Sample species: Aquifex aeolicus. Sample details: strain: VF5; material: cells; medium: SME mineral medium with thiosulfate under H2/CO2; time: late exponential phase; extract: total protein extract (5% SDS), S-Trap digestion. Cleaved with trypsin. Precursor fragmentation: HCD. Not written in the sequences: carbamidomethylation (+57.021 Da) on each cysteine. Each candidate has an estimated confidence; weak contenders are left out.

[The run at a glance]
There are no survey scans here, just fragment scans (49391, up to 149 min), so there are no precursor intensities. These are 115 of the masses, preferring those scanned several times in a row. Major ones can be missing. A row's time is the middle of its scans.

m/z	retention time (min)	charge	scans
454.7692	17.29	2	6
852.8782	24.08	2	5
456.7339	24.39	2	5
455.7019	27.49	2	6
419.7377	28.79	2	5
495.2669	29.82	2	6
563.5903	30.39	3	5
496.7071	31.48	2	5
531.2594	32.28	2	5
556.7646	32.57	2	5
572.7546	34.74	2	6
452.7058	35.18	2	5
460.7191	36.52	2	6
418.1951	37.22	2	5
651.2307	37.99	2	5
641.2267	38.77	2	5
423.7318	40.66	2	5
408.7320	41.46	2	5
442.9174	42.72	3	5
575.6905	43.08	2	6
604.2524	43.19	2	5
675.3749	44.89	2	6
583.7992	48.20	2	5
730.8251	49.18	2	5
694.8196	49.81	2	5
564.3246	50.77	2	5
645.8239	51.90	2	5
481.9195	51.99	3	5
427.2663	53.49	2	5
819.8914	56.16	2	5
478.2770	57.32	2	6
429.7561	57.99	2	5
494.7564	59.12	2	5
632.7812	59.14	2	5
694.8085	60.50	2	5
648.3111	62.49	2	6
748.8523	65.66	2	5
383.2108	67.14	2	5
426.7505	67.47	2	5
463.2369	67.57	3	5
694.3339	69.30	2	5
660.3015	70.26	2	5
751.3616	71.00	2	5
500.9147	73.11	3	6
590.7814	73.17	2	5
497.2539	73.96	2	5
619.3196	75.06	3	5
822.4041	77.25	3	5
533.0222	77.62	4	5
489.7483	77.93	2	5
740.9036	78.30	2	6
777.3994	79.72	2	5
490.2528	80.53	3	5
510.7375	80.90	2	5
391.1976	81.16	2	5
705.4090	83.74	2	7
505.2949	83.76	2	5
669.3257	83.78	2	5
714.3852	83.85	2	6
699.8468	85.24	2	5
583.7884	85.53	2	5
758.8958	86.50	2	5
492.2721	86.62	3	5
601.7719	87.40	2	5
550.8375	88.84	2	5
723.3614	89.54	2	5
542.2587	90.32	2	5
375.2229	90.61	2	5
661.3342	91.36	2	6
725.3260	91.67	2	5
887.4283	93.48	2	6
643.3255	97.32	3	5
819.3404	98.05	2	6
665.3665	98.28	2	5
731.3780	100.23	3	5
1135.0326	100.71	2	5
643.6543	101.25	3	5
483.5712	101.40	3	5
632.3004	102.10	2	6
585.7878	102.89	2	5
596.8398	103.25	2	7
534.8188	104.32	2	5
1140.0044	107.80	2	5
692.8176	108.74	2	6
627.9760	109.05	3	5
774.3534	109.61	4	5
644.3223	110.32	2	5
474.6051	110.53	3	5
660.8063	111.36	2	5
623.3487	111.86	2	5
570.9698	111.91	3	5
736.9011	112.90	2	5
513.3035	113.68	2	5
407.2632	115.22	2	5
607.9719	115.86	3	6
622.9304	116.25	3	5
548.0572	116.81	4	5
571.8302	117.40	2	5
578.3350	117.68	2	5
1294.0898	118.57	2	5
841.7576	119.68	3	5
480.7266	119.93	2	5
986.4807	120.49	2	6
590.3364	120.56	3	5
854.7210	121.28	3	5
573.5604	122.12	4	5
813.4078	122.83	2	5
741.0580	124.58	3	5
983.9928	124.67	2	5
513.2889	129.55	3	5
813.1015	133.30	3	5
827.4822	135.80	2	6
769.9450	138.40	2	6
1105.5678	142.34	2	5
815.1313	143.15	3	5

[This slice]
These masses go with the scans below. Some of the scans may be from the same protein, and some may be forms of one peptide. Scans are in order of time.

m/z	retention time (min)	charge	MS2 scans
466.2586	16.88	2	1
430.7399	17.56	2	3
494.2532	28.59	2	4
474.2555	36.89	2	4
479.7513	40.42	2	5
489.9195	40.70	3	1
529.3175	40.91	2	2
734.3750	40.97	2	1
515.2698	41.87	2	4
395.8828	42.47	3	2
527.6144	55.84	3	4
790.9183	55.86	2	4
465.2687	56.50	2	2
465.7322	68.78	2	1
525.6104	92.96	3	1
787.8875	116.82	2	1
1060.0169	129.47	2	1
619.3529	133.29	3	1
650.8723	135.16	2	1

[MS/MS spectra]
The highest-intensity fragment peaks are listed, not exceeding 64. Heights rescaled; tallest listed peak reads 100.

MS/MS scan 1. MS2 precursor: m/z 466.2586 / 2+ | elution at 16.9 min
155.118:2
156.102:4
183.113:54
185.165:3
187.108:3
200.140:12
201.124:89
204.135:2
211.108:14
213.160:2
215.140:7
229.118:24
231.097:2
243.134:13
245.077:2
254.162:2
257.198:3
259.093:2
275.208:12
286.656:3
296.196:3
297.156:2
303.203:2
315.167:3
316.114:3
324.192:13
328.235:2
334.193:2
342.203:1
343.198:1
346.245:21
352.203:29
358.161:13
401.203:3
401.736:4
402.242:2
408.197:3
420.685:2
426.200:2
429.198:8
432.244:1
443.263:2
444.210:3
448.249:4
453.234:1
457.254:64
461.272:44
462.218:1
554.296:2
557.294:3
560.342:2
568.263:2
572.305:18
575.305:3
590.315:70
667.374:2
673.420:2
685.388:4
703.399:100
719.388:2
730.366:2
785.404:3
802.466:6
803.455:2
Putative peptide: EVLEDAKK (99%)
Protein: ATP synthase subunit b (atpF, O67525)
Fragment assignments:
185.165	int VL-CO
200.140	int AK
201.124	a2
211.108	b2-H2O
213.160	int VL
215.140	int LE-CO
229.118	b2
243.134	int LE
245.077	int ED
257.198	y2-H2O
275.208	y2
286.656	y5-H2O^2+
315.167	int DAK
316.114	int EDA
324.192	b3-H2O
328.235	y3-H2O
342.203	b3
343.198	y6-H2O^2+
346.245	y3
352.203	y6^2+
358.161	int LED
401.736	y7^2+
429.198	int LEDA
443.263	y4-H2O
444.210	int EDAK
453.234	b4-H2O
457.254	p-H2O^2+
461.272	y4
568.263	b5-H2O
572.305	y5-H2O
590.315	y5
685.388	y6-H2O
703.399	y6
785.404	b7
802.466	y7

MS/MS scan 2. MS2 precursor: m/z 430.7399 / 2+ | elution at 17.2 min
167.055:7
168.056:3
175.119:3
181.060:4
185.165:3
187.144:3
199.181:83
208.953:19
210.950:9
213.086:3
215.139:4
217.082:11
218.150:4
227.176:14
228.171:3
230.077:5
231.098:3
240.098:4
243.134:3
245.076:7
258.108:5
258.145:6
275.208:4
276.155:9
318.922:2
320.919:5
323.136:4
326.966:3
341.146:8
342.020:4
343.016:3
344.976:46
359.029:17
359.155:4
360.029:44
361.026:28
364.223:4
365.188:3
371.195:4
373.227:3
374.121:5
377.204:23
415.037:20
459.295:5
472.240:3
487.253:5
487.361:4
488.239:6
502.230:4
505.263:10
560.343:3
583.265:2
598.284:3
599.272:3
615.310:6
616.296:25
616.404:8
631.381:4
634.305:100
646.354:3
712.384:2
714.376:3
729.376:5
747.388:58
Putative peptide: IIEQTEK (99%)
Protein: ATP synthase subunit b (atpF, O67525)
Fragment assignments:
199.181	a2
213.086	int TE-H2O
215.139	int IE-CO
227.176	b2
231.098	int TE
240.098	int EQ-H2O
243.134	int IE
258.108	int EQ
258.145	y2-H2O
276.155	y2
341.146	int EQT-H2O
359.155	int EQT
371.195	int IEQ
377.204	y3
472.240	int IEQT
487.253	y4-H2O
488.239	y4-NH3
505.263	y4
616.296	y5-H2O
634.305	y5
729.376	y6-H2O
747.388	y6

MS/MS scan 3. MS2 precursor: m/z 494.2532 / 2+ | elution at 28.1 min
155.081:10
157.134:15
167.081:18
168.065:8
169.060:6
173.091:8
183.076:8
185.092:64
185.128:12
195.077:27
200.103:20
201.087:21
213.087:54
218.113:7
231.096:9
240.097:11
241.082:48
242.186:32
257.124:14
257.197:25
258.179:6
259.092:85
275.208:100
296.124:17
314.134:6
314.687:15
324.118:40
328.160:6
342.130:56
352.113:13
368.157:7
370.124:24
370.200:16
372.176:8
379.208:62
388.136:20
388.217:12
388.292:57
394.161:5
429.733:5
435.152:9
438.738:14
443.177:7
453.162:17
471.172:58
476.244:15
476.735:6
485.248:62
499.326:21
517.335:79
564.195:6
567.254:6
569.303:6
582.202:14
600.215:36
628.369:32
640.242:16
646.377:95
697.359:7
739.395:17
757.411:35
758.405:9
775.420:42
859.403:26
Putative peptide: (pyro)-QTEEEIKK (99%)
Protein: ATP synthase subunit b (atpF, O67525)
Fragment assignments:
185.092	a2
195.077	b2-H2O
213.087	b2
231.096	int TE
241.082	int EE-H2O
242.186	int IK
257.197	y2-H2O
258.179	y2-NH3
259.092	int EE
275.208	y2
314.134	a3
314.687	y5-H2O^2+
324.118	b3-H2O
342.130	b3
370.124	int EEE-H2O
372.176	int EEI
379.208	y6-H2O^2+
388.136	int EEE
388.217	y6^2+
388.292	y3
429.733	y7-H2O^2+
438.738	y7^2+
443.177	a4
453.162	b4-H2O
471.172	b4
485.248	p-H2O^2+
499.326	y4-H2O
517.335	y4
582.202	b5-H2O
600.215	b5
628.369	y5-H2O
646.377	y5
757.411	y6-H2O
775.420	y6

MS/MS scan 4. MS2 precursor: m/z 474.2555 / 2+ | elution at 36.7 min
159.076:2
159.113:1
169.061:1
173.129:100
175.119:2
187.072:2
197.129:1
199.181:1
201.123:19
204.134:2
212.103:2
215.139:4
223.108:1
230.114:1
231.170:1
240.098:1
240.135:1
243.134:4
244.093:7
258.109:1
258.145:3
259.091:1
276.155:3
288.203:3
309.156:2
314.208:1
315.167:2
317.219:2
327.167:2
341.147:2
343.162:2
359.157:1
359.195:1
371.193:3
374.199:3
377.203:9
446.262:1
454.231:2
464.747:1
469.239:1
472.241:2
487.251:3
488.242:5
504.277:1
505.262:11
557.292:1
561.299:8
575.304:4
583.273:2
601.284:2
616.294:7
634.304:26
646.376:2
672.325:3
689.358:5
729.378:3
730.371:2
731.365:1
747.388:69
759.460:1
Against scan 2, this peptide measures about 87.03 Da heavier. Recurring here: scan 2's y2, y3, y4, y5 and y6. Shifted by that mass: scan 2's b2 to 314.208 (b3 here).
Putative peptide: SIIEQTEK (99%)
Protein: ATP synthase subunit b (atpF, O67525)
Fragment assignments:
173.129	a2
201.123	b2
212.103	int QT-H2O
215.139	int IE-CO
230.114	int QT
240.098	int EQ-H2O
243.134	int IE
258.109	int EQ
258.145	y2-H2O
276.155	y2
314.208	b3
341.147	int EQT-H2O
359.157	int EQT
359.195	y3-H2O
371.193	int IEQ
374.199	y6^2+
377.203	y3
472.241	int IEQT
487.251	y4-H2O
505.262	y4
616.294	y5-H2O
634.304	y5
729.378	y6-H2O
747.388	y6

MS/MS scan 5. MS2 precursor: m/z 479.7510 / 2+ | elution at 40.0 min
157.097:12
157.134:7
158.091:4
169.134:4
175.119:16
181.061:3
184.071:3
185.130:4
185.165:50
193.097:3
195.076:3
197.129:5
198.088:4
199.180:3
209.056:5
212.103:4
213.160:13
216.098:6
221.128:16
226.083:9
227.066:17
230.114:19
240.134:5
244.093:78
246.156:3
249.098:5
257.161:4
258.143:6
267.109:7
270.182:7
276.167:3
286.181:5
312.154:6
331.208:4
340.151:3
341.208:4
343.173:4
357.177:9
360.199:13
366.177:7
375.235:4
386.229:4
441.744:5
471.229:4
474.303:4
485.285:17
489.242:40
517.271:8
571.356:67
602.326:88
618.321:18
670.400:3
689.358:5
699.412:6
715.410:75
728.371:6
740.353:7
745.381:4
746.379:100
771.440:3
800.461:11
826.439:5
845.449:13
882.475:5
Putative peptide: DQIIENAR (99%)
Protein: ATP synthase subunit b (atpF, O67525)
Fragment assignments:
158.091	y1-NH3
175.119	y1
216.098	a2
226.083	b2-H2O
227.066	b2-NH3
244.093	b2
246.156	y2
340.151	b3-NH3
343.173	y3-NH3
357.177	b3
360.199	y3
471.229	y4-H2O
489.242	y4
602.326	y5
715.410	y6
826.439	y7-NH3

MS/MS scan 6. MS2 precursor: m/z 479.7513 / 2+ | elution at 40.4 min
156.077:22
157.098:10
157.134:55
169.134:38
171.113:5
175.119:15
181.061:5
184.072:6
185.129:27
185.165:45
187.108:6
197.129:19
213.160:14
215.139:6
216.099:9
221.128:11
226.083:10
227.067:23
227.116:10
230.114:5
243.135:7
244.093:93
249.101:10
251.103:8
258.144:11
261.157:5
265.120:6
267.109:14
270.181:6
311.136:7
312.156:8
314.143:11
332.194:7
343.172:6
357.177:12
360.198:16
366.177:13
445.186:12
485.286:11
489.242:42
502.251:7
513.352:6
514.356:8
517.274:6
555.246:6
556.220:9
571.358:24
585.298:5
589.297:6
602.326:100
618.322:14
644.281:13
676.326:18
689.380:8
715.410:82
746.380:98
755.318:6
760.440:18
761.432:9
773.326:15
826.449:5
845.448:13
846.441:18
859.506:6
Same precursor as scan 5 and at about the same time. Shared peaks include scan 5's b2, b3, y1, y3, y4, y5 and y6.
Putative peptide: DQIIENAR (99%)
Protein: ATP synthase subunit b (atpF, O67525)
Fragment assignments:
175.119	y1
216.099	a2
226.083	b2-H2O
227.067	b2-NH3
244.093	b2
343.172	y3-NH3
357.177	b3
360.198	y3
489.242	y4
585.298	y5-NH3
602.326	y5
715.410	y6
826.449	y7-NH3

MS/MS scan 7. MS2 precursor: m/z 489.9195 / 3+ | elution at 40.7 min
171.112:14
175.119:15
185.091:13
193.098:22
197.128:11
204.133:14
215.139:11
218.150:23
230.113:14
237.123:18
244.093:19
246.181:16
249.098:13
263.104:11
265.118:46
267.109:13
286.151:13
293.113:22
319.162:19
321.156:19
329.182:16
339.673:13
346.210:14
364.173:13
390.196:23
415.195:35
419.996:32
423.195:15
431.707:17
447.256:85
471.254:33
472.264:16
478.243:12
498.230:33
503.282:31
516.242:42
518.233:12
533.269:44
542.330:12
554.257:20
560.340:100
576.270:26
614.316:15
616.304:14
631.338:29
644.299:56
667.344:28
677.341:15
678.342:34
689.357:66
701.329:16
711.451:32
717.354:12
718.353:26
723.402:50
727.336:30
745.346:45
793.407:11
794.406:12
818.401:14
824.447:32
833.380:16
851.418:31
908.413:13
Putative peptide: REETQTYLTQAK (99%)
Protein: ATP synthase subunit b (atpF, O67525)
Fragment assignments:
218.150	y2
286.151	b2
329.182	y3-NH3
346.210	y3
364.173	b6-H2O^2+
415.195	b3
447.256	y4
498.230	b4-H2O
516.242	b4
542.330	y5-H2O
560.340	y5
616.304	a5
644.299	b5
717.354	a6
723.402	y6
727.336	b6-H2O
745.346	b6
824.447	y7
908.413	b7

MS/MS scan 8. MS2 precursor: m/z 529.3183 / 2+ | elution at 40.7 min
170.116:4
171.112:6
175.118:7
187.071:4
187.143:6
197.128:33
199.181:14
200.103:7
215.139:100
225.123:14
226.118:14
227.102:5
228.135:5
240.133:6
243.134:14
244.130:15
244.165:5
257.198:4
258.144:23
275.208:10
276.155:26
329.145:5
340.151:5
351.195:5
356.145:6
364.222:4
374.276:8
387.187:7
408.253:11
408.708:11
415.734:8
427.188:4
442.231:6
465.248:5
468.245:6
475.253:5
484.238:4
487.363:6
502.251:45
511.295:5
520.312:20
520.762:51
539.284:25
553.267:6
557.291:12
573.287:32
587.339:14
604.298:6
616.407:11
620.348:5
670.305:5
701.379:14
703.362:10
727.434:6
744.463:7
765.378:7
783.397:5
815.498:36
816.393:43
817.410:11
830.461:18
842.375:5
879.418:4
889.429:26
Putative peptide: EIAQEIVKK (99%)
Protein: ATP synthase subunit b (atpF, O67525)
Fragment assignments:
215.139	a2
225.123	b2-H2O
243.134	b2
257.198	y2-H2O
275.208	y2
329.145	int AQE
364.222	y6-NH3^2+
374.276	y3
408.253	y7^2+
442.231	b4
487.363	y4
520.312	p-H2O^2+
553.267	b5-H2O
616.407	y5
727.434	y6-NH3
744.463	y6
815.498	y7

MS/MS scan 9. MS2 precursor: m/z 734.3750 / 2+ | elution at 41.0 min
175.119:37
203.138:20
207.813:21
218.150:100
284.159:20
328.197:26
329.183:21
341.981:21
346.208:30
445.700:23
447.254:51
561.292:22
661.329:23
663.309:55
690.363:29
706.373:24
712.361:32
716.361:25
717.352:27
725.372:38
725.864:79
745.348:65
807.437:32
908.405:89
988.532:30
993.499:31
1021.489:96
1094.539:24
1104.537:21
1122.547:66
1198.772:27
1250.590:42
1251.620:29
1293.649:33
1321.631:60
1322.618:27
Same neutral mass as scan 7, in a different charge state and at about the same time. Shared peaks include that scan's b6, b7, y2, y3 and y4.
Putative peptide: REETQTYLTQAK (99%)
Protein: ATP synthase subunit b (atpF, O67525)
Fragment assignments:
218.150	y2
328.197	y3-H2O
329.183	y3-NH3
346.208	y3
445.700	b7-H2O^2+
447.254	y4
661.329	b11^2+
706.373	y6-NH3
717.352	a6
725.372	p-H2O^2+
725.864	p-NH3^2+
745.348	b6
807.437	y7-NH3
908.405	b7
993.499	a8
1021.489	b8
1094.539	a9
1104.537	b9-H2O
1122.547	b9
1250.590	b10
1293.649	y11-H2O
1321.631	b11

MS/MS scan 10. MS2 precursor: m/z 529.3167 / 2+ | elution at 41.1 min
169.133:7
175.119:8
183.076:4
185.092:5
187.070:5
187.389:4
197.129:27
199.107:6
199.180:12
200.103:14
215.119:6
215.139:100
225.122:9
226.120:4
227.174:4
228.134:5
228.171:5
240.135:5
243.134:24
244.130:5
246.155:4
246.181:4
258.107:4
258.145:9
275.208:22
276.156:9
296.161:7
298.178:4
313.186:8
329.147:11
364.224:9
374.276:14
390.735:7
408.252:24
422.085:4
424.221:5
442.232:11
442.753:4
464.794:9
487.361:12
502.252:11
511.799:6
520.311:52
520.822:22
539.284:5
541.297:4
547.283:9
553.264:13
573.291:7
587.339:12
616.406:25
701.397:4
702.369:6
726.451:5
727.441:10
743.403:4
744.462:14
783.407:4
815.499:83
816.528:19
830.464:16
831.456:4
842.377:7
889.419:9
Same precursor as scan 8 and at about the same time. The peaks in common include scan 8's b4, y2, y3, y4, y5, y6, y7 and y7^2+.
Putative peptide: EIAQEIVKK (99%)
Protein: ATP synthase subunit b (atpF, O67525)
Fragment assignments:
200.103	int AQ
215.139	a2
225.122	b2-H2O
228.171	int VK
243.134	b2
258.107	int QE
275.208	y2
296.161	b3-H2O
313.186	int IAQ
329.147	int AQE
364.224	y6-NH3^2+
374.276	y3
408.252	y7^2+
424.221	b4-H2O
442.232	b4
464.794	y8^2+
487.361	y4
520.311	p-H2O^2+
553.264	b5-H2O
616.406	y5
726.451	y6-H2O
727.441	y6-NH3
744.462	y6
815.499	y7

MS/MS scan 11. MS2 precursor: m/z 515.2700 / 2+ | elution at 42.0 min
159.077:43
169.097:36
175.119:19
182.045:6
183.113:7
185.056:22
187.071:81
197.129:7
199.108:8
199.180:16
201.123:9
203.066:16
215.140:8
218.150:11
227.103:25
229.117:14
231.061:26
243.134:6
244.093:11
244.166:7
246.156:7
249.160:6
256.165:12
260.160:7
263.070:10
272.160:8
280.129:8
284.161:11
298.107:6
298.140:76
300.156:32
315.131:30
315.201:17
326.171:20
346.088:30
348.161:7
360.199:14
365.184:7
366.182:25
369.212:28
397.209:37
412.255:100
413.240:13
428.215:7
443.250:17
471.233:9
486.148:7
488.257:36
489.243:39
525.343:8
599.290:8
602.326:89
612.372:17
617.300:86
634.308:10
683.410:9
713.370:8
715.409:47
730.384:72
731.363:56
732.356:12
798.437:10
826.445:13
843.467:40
Compared with scan 6, this peptide measures about 71.04 Da heavier. The peaks in common include scan 6's y1, y3, y4, y5 and y6. Shifted by that mass: scan 6's b2 to 315.131 (b3 here), b3 to 428.215 (b4 here).
Putative peptide: ADQIIENAR (99%)
Protein: ATP synthase subunit b (atpF, O67525)
Fragment assignments:
159.077	a2
175.119	y1
187.071	b2
246.156	y2
298.107	b3-NH3
315.131	b3
360.199	y3
428.215	b4
471.233	y4-H2O
489.243	y4
602.326	y5
715.409	y6
826.445	y7-NH3
843.467	y7

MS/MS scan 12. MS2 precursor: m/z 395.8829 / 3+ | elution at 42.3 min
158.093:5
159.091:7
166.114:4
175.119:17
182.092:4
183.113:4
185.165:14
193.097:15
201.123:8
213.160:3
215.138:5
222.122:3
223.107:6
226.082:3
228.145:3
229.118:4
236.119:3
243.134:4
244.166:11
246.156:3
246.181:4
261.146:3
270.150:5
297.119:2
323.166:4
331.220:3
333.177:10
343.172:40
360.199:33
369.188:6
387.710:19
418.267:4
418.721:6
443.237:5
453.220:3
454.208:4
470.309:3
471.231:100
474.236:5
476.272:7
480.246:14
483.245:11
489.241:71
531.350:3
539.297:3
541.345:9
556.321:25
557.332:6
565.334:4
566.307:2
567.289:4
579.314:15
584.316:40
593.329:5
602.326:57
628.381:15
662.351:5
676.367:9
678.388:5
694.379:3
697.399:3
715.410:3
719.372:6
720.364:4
Against scan 11, the neutral mass is about 156.10 Da heavier. Recurring here: scan 11's y1, y2, y3, y4, y5 and y6. Shifted by that mass: that scan's b2 to 343.172 (b3 here), b3 to 471.231 (b4 here), b4 to 584.316 (b5 here).
Putative peptide: RADQIIENAR (99%)
Protein: ATP synthase subunit b (atpF, O67525)
Fragment assignments:
158.093	y1-NH3
175.119	y1
215.138	int IE-CO
228.145	b2
236.119	b4^2+
243.134	int IE
246.156	y2
343.172	b3
360.199	y3
443.237	a4
453.220	b4-H2O
454.208	b4-NH3
471.231	b4
489.241	y4
556.321	a5
566.307	b5-H2O
567.289	b5-NH3
584.316	b5
602.326	y5
697.399	b6
715.410	y6

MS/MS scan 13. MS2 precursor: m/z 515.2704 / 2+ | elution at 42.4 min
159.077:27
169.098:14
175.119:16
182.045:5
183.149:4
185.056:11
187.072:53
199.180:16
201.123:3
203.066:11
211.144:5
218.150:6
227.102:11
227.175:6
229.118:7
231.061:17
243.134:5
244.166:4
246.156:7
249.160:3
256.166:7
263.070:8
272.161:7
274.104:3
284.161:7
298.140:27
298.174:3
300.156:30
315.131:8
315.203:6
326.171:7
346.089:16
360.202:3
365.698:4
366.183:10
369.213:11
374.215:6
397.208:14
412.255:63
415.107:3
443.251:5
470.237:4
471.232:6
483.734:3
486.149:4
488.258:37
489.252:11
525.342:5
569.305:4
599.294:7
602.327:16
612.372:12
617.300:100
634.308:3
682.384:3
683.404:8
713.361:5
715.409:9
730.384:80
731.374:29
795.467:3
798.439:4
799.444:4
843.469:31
Same precursor as scan 11 and at about the same time. Recurring here: scan 11's b2, b3, y1, y2, y3, y5, y6 and y7.
Putative peptide: ADQIIENAR (99%)
Protein: ATP synthase subunit b (atpF, O67525)
Fragment assignments:
159.077	a2
175.119	y1
187.072	b2
246.156	y2
315.131	b3
360.202	y3
471.232	y4-H2O
602.327	y5
715.409	y6
843.469	y7

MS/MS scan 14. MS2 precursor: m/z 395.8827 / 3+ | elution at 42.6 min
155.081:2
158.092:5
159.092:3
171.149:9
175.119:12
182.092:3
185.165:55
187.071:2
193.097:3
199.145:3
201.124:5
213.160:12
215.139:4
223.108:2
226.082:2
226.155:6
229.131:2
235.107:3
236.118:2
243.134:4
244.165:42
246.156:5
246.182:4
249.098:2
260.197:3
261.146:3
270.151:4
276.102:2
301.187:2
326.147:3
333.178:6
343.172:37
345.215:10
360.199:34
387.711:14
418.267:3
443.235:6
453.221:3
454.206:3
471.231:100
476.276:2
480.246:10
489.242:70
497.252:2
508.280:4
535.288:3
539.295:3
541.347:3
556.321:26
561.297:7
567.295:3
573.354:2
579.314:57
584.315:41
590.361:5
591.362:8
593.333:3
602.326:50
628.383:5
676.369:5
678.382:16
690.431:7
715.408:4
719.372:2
The same precursor as scan 12 and at about the same time. Shared peaks include scan 12's b4^2+, b5, y1, y2, y3, y4, y5 and y6.
Putative peptide: RADQIIENAR (99%)
Protein: ATP synthase subunit b (atpF, O67525)
Fragment assignments:
158.092	y1-NH3
175.119	y1
187.071	int AD
215.139	int IE-CO
229.131	y2-NH3
236.118	b4^2+
243.134	int IE
246.156	y2
326.147	b3-NH3
343.172	b3
360.199	y3
443.235	a4
453.221	b4-H2O
454.206	b4-NH3
471.231	b4
489.242	y4
556.321	a5
584.315	b5
602.326	y5
715.408	y6

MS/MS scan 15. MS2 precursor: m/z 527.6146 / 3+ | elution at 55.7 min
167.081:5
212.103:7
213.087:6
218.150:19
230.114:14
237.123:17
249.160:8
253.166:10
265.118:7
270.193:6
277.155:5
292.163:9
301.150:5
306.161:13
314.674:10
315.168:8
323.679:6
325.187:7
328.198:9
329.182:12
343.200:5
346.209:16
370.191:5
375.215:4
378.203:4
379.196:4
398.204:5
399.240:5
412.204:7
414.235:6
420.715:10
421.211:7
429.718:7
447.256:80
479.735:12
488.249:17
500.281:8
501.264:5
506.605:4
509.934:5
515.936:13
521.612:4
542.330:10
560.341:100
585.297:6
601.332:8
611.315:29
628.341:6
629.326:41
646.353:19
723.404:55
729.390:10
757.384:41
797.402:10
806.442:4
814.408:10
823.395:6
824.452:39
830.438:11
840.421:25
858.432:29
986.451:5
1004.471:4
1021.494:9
Compared with scan 7, this peptide measures about 113.09 Da heavier. Recurring here: that scan's y2, y3, y4, y5, y6 and y7. Moved by the same mass: scan 7's b4 to 629.326 (b5 here), b5 to 757.384 (b6 here), b6 to 858.432 (b7 here), b7 to 1021.494 (b8 here).
Putative peptide: LREETQTYLTQAK (99%)
Protein: ATP synthase subunit b (atpF, O67525)
Fragment assignments:
212.103	int TQ-H2O
218.150	y2
230.114	int TQ
237.123	int TY-CO
249.160	int YL-CO
253.166	b2-NH3
265.118	int TY
270.193	b2
277.155	int YL
301.150	int TQA
306.161	b5-H2O^2+
315.168	b5^2+
325.187	int LTQ-H2O
328.198	y3-H2O
329.182	y3-NH3
343.200	int LTQ
346.209	y3
370.191	b6-H2O^2+
378.203	int TYL
379.196	b6^2+
414.235	int LTQA
420.715	b7-H2O^2+
421.211	b7-NH3^2+
429.718	b7^2+
447.256	y4
521.612	p-H2O^3+
542.330	y5-H2O
560.341	y5
601.332	a5
611.315	b5-H2O
629.326	b5
723.404	y6
729.390	a6
757.384	b6
806.442	y7-H2O
824.452	y7
830.438	a7
840.421	b7-H2O
858.432	b7
1004.471	b8-NH3
1021.494	b8

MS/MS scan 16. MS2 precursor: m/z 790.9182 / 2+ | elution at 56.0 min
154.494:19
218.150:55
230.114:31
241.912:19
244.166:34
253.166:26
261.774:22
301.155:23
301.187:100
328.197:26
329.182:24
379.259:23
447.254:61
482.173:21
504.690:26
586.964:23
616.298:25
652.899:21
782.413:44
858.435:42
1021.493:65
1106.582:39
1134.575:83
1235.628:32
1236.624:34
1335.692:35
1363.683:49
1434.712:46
The same neutral mass as scan 15, in a different charge state and at about the same time. The peaks in common include scan 15's b7, b8, y2 and y4.
Putative peptide: LREETQTYLTQAK (99%)
Protein: ATP synthase subunit b (atpF, O67525)
Fragment assignments:
218.150	y2
230.114	int TQ
253.166	b2-NH3
328.197	y3-H2O
329.182	y3-NH3
447.254	y4
782.413	p-NH3^2+
858.435	b7
1021.493	b8
1106.582	a9
1134.575	b9
1235.628	b10
1236.624	b10 isotope
1335.692	a11
1363.683	b11
1434.712	b12

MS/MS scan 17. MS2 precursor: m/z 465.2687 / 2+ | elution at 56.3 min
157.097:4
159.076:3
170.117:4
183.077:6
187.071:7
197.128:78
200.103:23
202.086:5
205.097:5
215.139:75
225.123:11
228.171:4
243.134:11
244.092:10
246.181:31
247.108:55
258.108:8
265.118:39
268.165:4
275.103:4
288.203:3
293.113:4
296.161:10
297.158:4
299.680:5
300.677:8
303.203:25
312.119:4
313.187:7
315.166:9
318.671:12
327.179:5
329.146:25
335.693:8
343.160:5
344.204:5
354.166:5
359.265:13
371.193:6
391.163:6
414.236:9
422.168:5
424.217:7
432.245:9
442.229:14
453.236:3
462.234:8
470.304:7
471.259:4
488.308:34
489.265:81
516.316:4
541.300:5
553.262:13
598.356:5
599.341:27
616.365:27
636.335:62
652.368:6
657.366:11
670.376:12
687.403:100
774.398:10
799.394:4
Relative to scan 10, this peptide measures about 128.10 Da lighter. Recurring here: scan 10's b2 and b4. Moved by the same mass: scan 10's y3 to 246.181 (y2 here), y4 to 359.265 (y3 here), y5 to 488.308 (y4 here), y6 to 616.365 (y5 here), y7 to 687.403 (y6 here).
Putative peptide: EIAQEIVK (99%)
Protein: ATP synthase subunit b (atpF, O67525)
Fragment assignments:
200.103	int AQ
215.139	a2
225.123	b2-H2O
228.171	y2-H2O
243.134	b2
246.181	y2
258.108	int QE
296.161	b3-H2O
299.680	y5-H2O^2+
313.187	int IAQ
329.146	int AQE
335.693	y6-NH3^2+
344.204	y6^2+
359.265	y3
371.193	int QEI
414.236	a4
424.217	b4-H2O
442.229	b4
488.308	y4
553.262	b5-H2O
598.356	y5-H2O
599.341	y5-NH3
616.365	y5
670.376	y6-NH3
687.403	y6

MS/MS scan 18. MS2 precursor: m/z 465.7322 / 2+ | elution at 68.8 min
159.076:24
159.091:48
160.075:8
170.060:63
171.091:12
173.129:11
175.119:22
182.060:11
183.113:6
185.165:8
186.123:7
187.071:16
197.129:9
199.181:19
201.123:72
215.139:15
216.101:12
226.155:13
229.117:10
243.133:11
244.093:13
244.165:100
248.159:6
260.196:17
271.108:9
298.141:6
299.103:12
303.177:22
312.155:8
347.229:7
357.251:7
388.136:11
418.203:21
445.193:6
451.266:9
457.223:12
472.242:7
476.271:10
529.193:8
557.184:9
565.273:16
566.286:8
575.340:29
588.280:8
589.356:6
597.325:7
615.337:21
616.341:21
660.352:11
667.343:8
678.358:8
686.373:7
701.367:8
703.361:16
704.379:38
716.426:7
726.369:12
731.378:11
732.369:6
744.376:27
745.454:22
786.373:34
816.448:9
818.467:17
Putative peptide: WEEEIPK (95%)
Protein: Molybdopterin-guainine dinucleotide biosynthesis protein B (mobB, O67345)
Fragment assignments:
159.091	imm. W
226.155	y2-H2O
244.165	y2
357.251	y3
388.136	int EEE
457.223	p-NH3^2+
597.325	y5-H2O
615.337	y5
726.369	y6-H2O
744.376	y6

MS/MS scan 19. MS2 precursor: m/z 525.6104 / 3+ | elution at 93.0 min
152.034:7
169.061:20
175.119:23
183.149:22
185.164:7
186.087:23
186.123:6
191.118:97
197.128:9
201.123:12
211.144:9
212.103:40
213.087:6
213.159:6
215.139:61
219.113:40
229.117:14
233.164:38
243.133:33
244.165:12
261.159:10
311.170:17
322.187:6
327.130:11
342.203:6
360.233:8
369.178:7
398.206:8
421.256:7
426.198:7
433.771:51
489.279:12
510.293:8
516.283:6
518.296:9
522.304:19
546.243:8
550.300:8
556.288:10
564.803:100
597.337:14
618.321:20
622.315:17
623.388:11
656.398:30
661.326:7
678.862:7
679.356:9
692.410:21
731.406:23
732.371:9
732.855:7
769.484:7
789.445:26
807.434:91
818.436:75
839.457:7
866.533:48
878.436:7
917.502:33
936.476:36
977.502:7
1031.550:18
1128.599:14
Putative peptide: AFLDPNVSLEEGKR (99%)
Protein: Cation efflux system (AcrB/AcrD/AcrF family) (acrD3, O66770)
Fragment assignments:
175.119	y1
191.118	a2
219.113	b2
311.170	int PNV
327.130	int DPN
360.233	y3
398.206	int PNVS
426.198	int DPNV
489.279	y4
516.283	y9^2+
556.288	y10-NH3^2+
564.803	y10^2+
618.321	y5
622.315	y11^2+
678.862	y12^2+
731.406	y6
818.436	y7
917.502	y8
1031.550	y9
1128.599	y10

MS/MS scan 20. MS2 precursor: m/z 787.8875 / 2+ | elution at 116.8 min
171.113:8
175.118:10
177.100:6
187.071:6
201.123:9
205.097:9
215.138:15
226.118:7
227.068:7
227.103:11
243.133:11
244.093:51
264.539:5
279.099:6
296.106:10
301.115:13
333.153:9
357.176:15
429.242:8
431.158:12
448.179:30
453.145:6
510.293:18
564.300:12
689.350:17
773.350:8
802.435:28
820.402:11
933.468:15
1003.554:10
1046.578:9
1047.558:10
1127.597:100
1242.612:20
Putative peptide: FGQDPEVLNELADK (90%)
Protein: Cation efflux system (AcrB/AcrD/AcrF family) (acrD3, O66770)
Fragment assignments:
177.100	a2
187.071	int AD
205.097	b2
215.138	int EL-CO
227.103	int PE
243.133	int EL
244.093	int QD
301.115	int GQD
333.153	b3
357.176	int LNE
429.242	y4-NH3
431.158	b4-NH3
448.179	b4
564.300	y10^2+
689.350	y6
773.350	b7
802.435	y7
1127.597	y10
1242.612	b11

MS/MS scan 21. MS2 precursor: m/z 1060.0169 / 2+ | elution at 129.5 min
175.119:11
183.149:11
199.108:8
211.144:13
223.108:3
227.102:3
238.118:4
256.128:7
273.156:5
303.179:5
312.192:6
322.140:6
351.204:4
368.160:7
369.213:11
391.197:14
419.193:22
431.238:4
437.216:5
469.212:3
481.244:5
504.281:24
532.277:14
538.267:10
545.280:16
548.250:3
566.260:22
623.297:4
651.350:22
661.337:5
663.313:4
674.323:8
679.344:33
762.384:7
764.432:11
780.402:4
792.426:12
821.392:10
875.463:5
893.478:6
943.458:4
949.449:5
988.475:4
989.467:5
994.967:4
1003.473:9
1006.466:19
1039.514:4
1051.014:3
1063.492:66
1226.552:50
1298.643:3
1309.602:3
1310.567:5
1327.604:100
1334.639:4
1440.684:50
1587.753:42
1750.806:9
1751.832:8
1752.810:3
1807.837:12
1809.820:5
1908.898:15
Putative peptide: LPTGYFITYGGQFENQQR (99%)
Protein: Cation efflux system (AcrB/AcrD/AcrF family) (acrD3, O66770)
Fragment assignments:
175.119	y1
183.149	a2
199.108	int PT
211.144	b2
238.118	int PTG-H2O
256.128	int PTG
303.179	y2
312.192	b3
322.140	int TGY
351.204	b4-H2O
368.160	int GYF
369.213	b4
419.193	int PTGY
431.238	y3
469.212	int TGYF
481.244	int GYFI
504.281	a5
532.277	b5
545.280	y4
566.260	int PTGYF
651.350	a6
661.337	b6-H2O
674.323	y5
679.344	b6
764.432	a7
792.426	b7
821.392	y6
875.463	b8-H2O
893.478	b8
949.449	y7
994.967	y17-NH3^2+
1003.473	y17^2+
1006.466	y8
1051.014	p-H2O^2+
1063.492	y9
1226.552	y10
1298.643	b12
1309.602	y11-H2O
1310.567	y11-NH3
1327.604	y11
1440.684	y12
1587.753	y13
1750.806	y14
1807.837	y15
1908.898	y16

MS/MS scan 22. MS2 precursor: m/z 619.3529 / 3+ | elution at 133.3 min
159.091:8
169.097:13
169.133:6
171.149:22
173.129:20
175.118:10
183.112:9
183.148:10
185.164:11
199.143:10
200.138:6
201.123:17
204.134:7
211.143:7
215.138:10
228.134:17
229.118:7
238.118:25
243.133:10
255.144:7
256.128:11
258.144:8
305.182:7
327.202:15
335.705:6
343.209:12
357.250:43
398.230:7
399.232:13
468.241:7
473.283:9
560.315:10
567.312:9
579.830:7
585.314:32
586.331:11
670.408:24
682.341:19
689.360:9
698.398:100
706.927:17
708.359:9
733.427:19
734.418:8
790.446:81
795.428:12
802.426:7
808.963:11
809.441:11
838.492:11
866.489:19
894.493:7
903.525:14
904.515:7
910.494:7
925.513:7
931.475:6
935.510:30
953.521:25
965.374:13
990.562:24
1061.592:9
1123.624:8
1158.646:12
Putative peptide: RLEWLPASLGFTQPIK (99%)
Protein: Cation efflux system (AcrB/AcrD/AcrF family) (acrD3, O66770)
Fragment assignments:
159.091	imm. W
169.097	int PA
173.129	int SL-CO
183.112	int SL-H2O
183.148	int LP-CO
201.123	int SL
211.143	int LP
215.138	int LE-CO
238.118	int PAS-H2O
243.133	int LE
256.128	int PAS
258.144	int SLG
357.250	y3
398.230	b6^2+
399.232	b3
579.830	y11^2+
585.314	b4
670.408	a5
698.398	b5
733.427	y6
790.446	y7
838.492	a7
866.489	b7
903.525	y8
935.510	b8-H2O
953.521	b8
990.562	y9
1061.592	y10
1123.624	b10
1158.646	y11
Likely co-fragmented peptide: MHDGFTFEVLDVYTGK [z=3] - y2 204.134, y3 305.182, y5 567.312, y6 682.341, y7 795.428, y8 894.493

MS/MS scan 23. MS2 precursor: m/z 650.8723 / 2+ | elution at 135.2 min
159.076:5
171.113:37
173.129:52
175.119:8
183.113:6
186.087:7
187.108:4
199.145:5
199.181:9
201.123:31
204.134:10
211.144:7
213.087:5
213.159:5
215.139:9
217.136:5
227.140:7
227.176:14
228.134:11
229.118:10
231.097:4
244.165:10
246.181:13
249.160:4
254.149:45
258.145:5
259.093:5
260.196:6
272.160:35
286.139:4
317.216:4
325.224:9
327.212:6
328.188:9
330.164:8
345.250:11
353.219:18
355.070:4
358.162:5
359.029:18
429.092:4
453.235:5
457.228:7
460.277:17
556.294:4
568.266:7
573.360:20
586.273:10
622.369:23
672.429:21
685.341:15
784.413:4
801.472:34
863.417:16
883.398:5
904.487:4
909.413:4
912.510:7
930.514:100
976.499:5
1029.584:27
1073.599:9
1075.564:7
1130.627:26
Putative peptide: GITVEEVLDVVK (99%)
Protein: Cation efflux system (AcrB/AcrD/AcrF family) (acrD3, O66770)
Fragment assignments:
171.113	b2
173.129	int TV-CO
183.113	int TV-H2O
199.145	int VV
201.123	int TV
213.159	int VL
215.139	int IT
229.118	int VE
231.097	int EE-CO
244.165	a3
246.181	y2
254.149	b3-H2O
259.093	int EE
272.160	b3
328.188	int VLD
330.164	int TVE
345.250	y3
353.219	b4-H2O
358.162	int VEE
457.228	int VEEV
460.277	y4
573.360	y5
672.429	y6
801.472	y7
912.510	y8-H2O
930.514	y8
1029.584	y9
1130.627	y10

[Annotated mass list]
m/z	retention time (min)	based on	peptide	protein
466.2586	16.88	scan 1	EVLEDAKK	atpF
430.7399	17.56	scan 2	IIEQTEK	atpF
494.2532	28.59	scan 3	(pyro)-QTEEEIKK	atpF
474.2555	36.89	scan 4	SIIEQTEK	atpF
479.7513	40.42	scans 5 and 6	DQIIENAR	atpF
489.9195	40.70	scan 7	REETQTYLTQAK	atpF
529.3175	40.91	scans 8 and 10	EIAQEIVKK	atpF
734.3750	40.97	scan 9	REETQTYLTQAK	atpF
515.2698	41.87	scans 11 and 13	ADQIIENAR	atpF
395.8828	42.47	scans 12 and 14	RADQIIENAR	atpF
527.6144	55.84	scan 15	LREETQTYLTQAK	atpF
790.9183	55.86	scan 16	LREETQTYLTQAK	atpF
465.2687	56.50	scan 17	EIAQEIVK	atpF
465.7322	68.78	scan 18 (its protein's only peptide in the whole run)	WEEEIPK	mobB (rests on one peptide)
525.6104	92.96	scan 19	AFLDPNVSLEEGKR	acrD3
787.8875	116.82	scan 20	FGQDPEVLNELADK	acrD3
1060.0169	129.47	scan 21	LPTGYFITYGGQFENQQR	acrD3
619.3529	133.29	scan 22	RLEWLPASLGFTQPIK	acrD3
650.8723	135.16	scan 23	GITVEEVLDVVK	acrD3

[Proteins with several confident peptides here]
- Scans 1, 2, 3, 4, 5, 6, 7, 8, 9, 10, 11, 12, 13, 14, 15, 16 and 17: 11 peptides of ATP synthase subunit b (atpF, O67525). These scans cover residues 54-84, 93-108 and 130-138 of its 144 residues.
- Scans 19, 20, 21, 22 and 23: 5 peptides of Cation efflux system (AcrB/AcrD/AcrF family) (acrD3, O66770). These scans cover residues 560-573, 637-652, 671-684, 722-733 and 835-852 of its 1019 residues.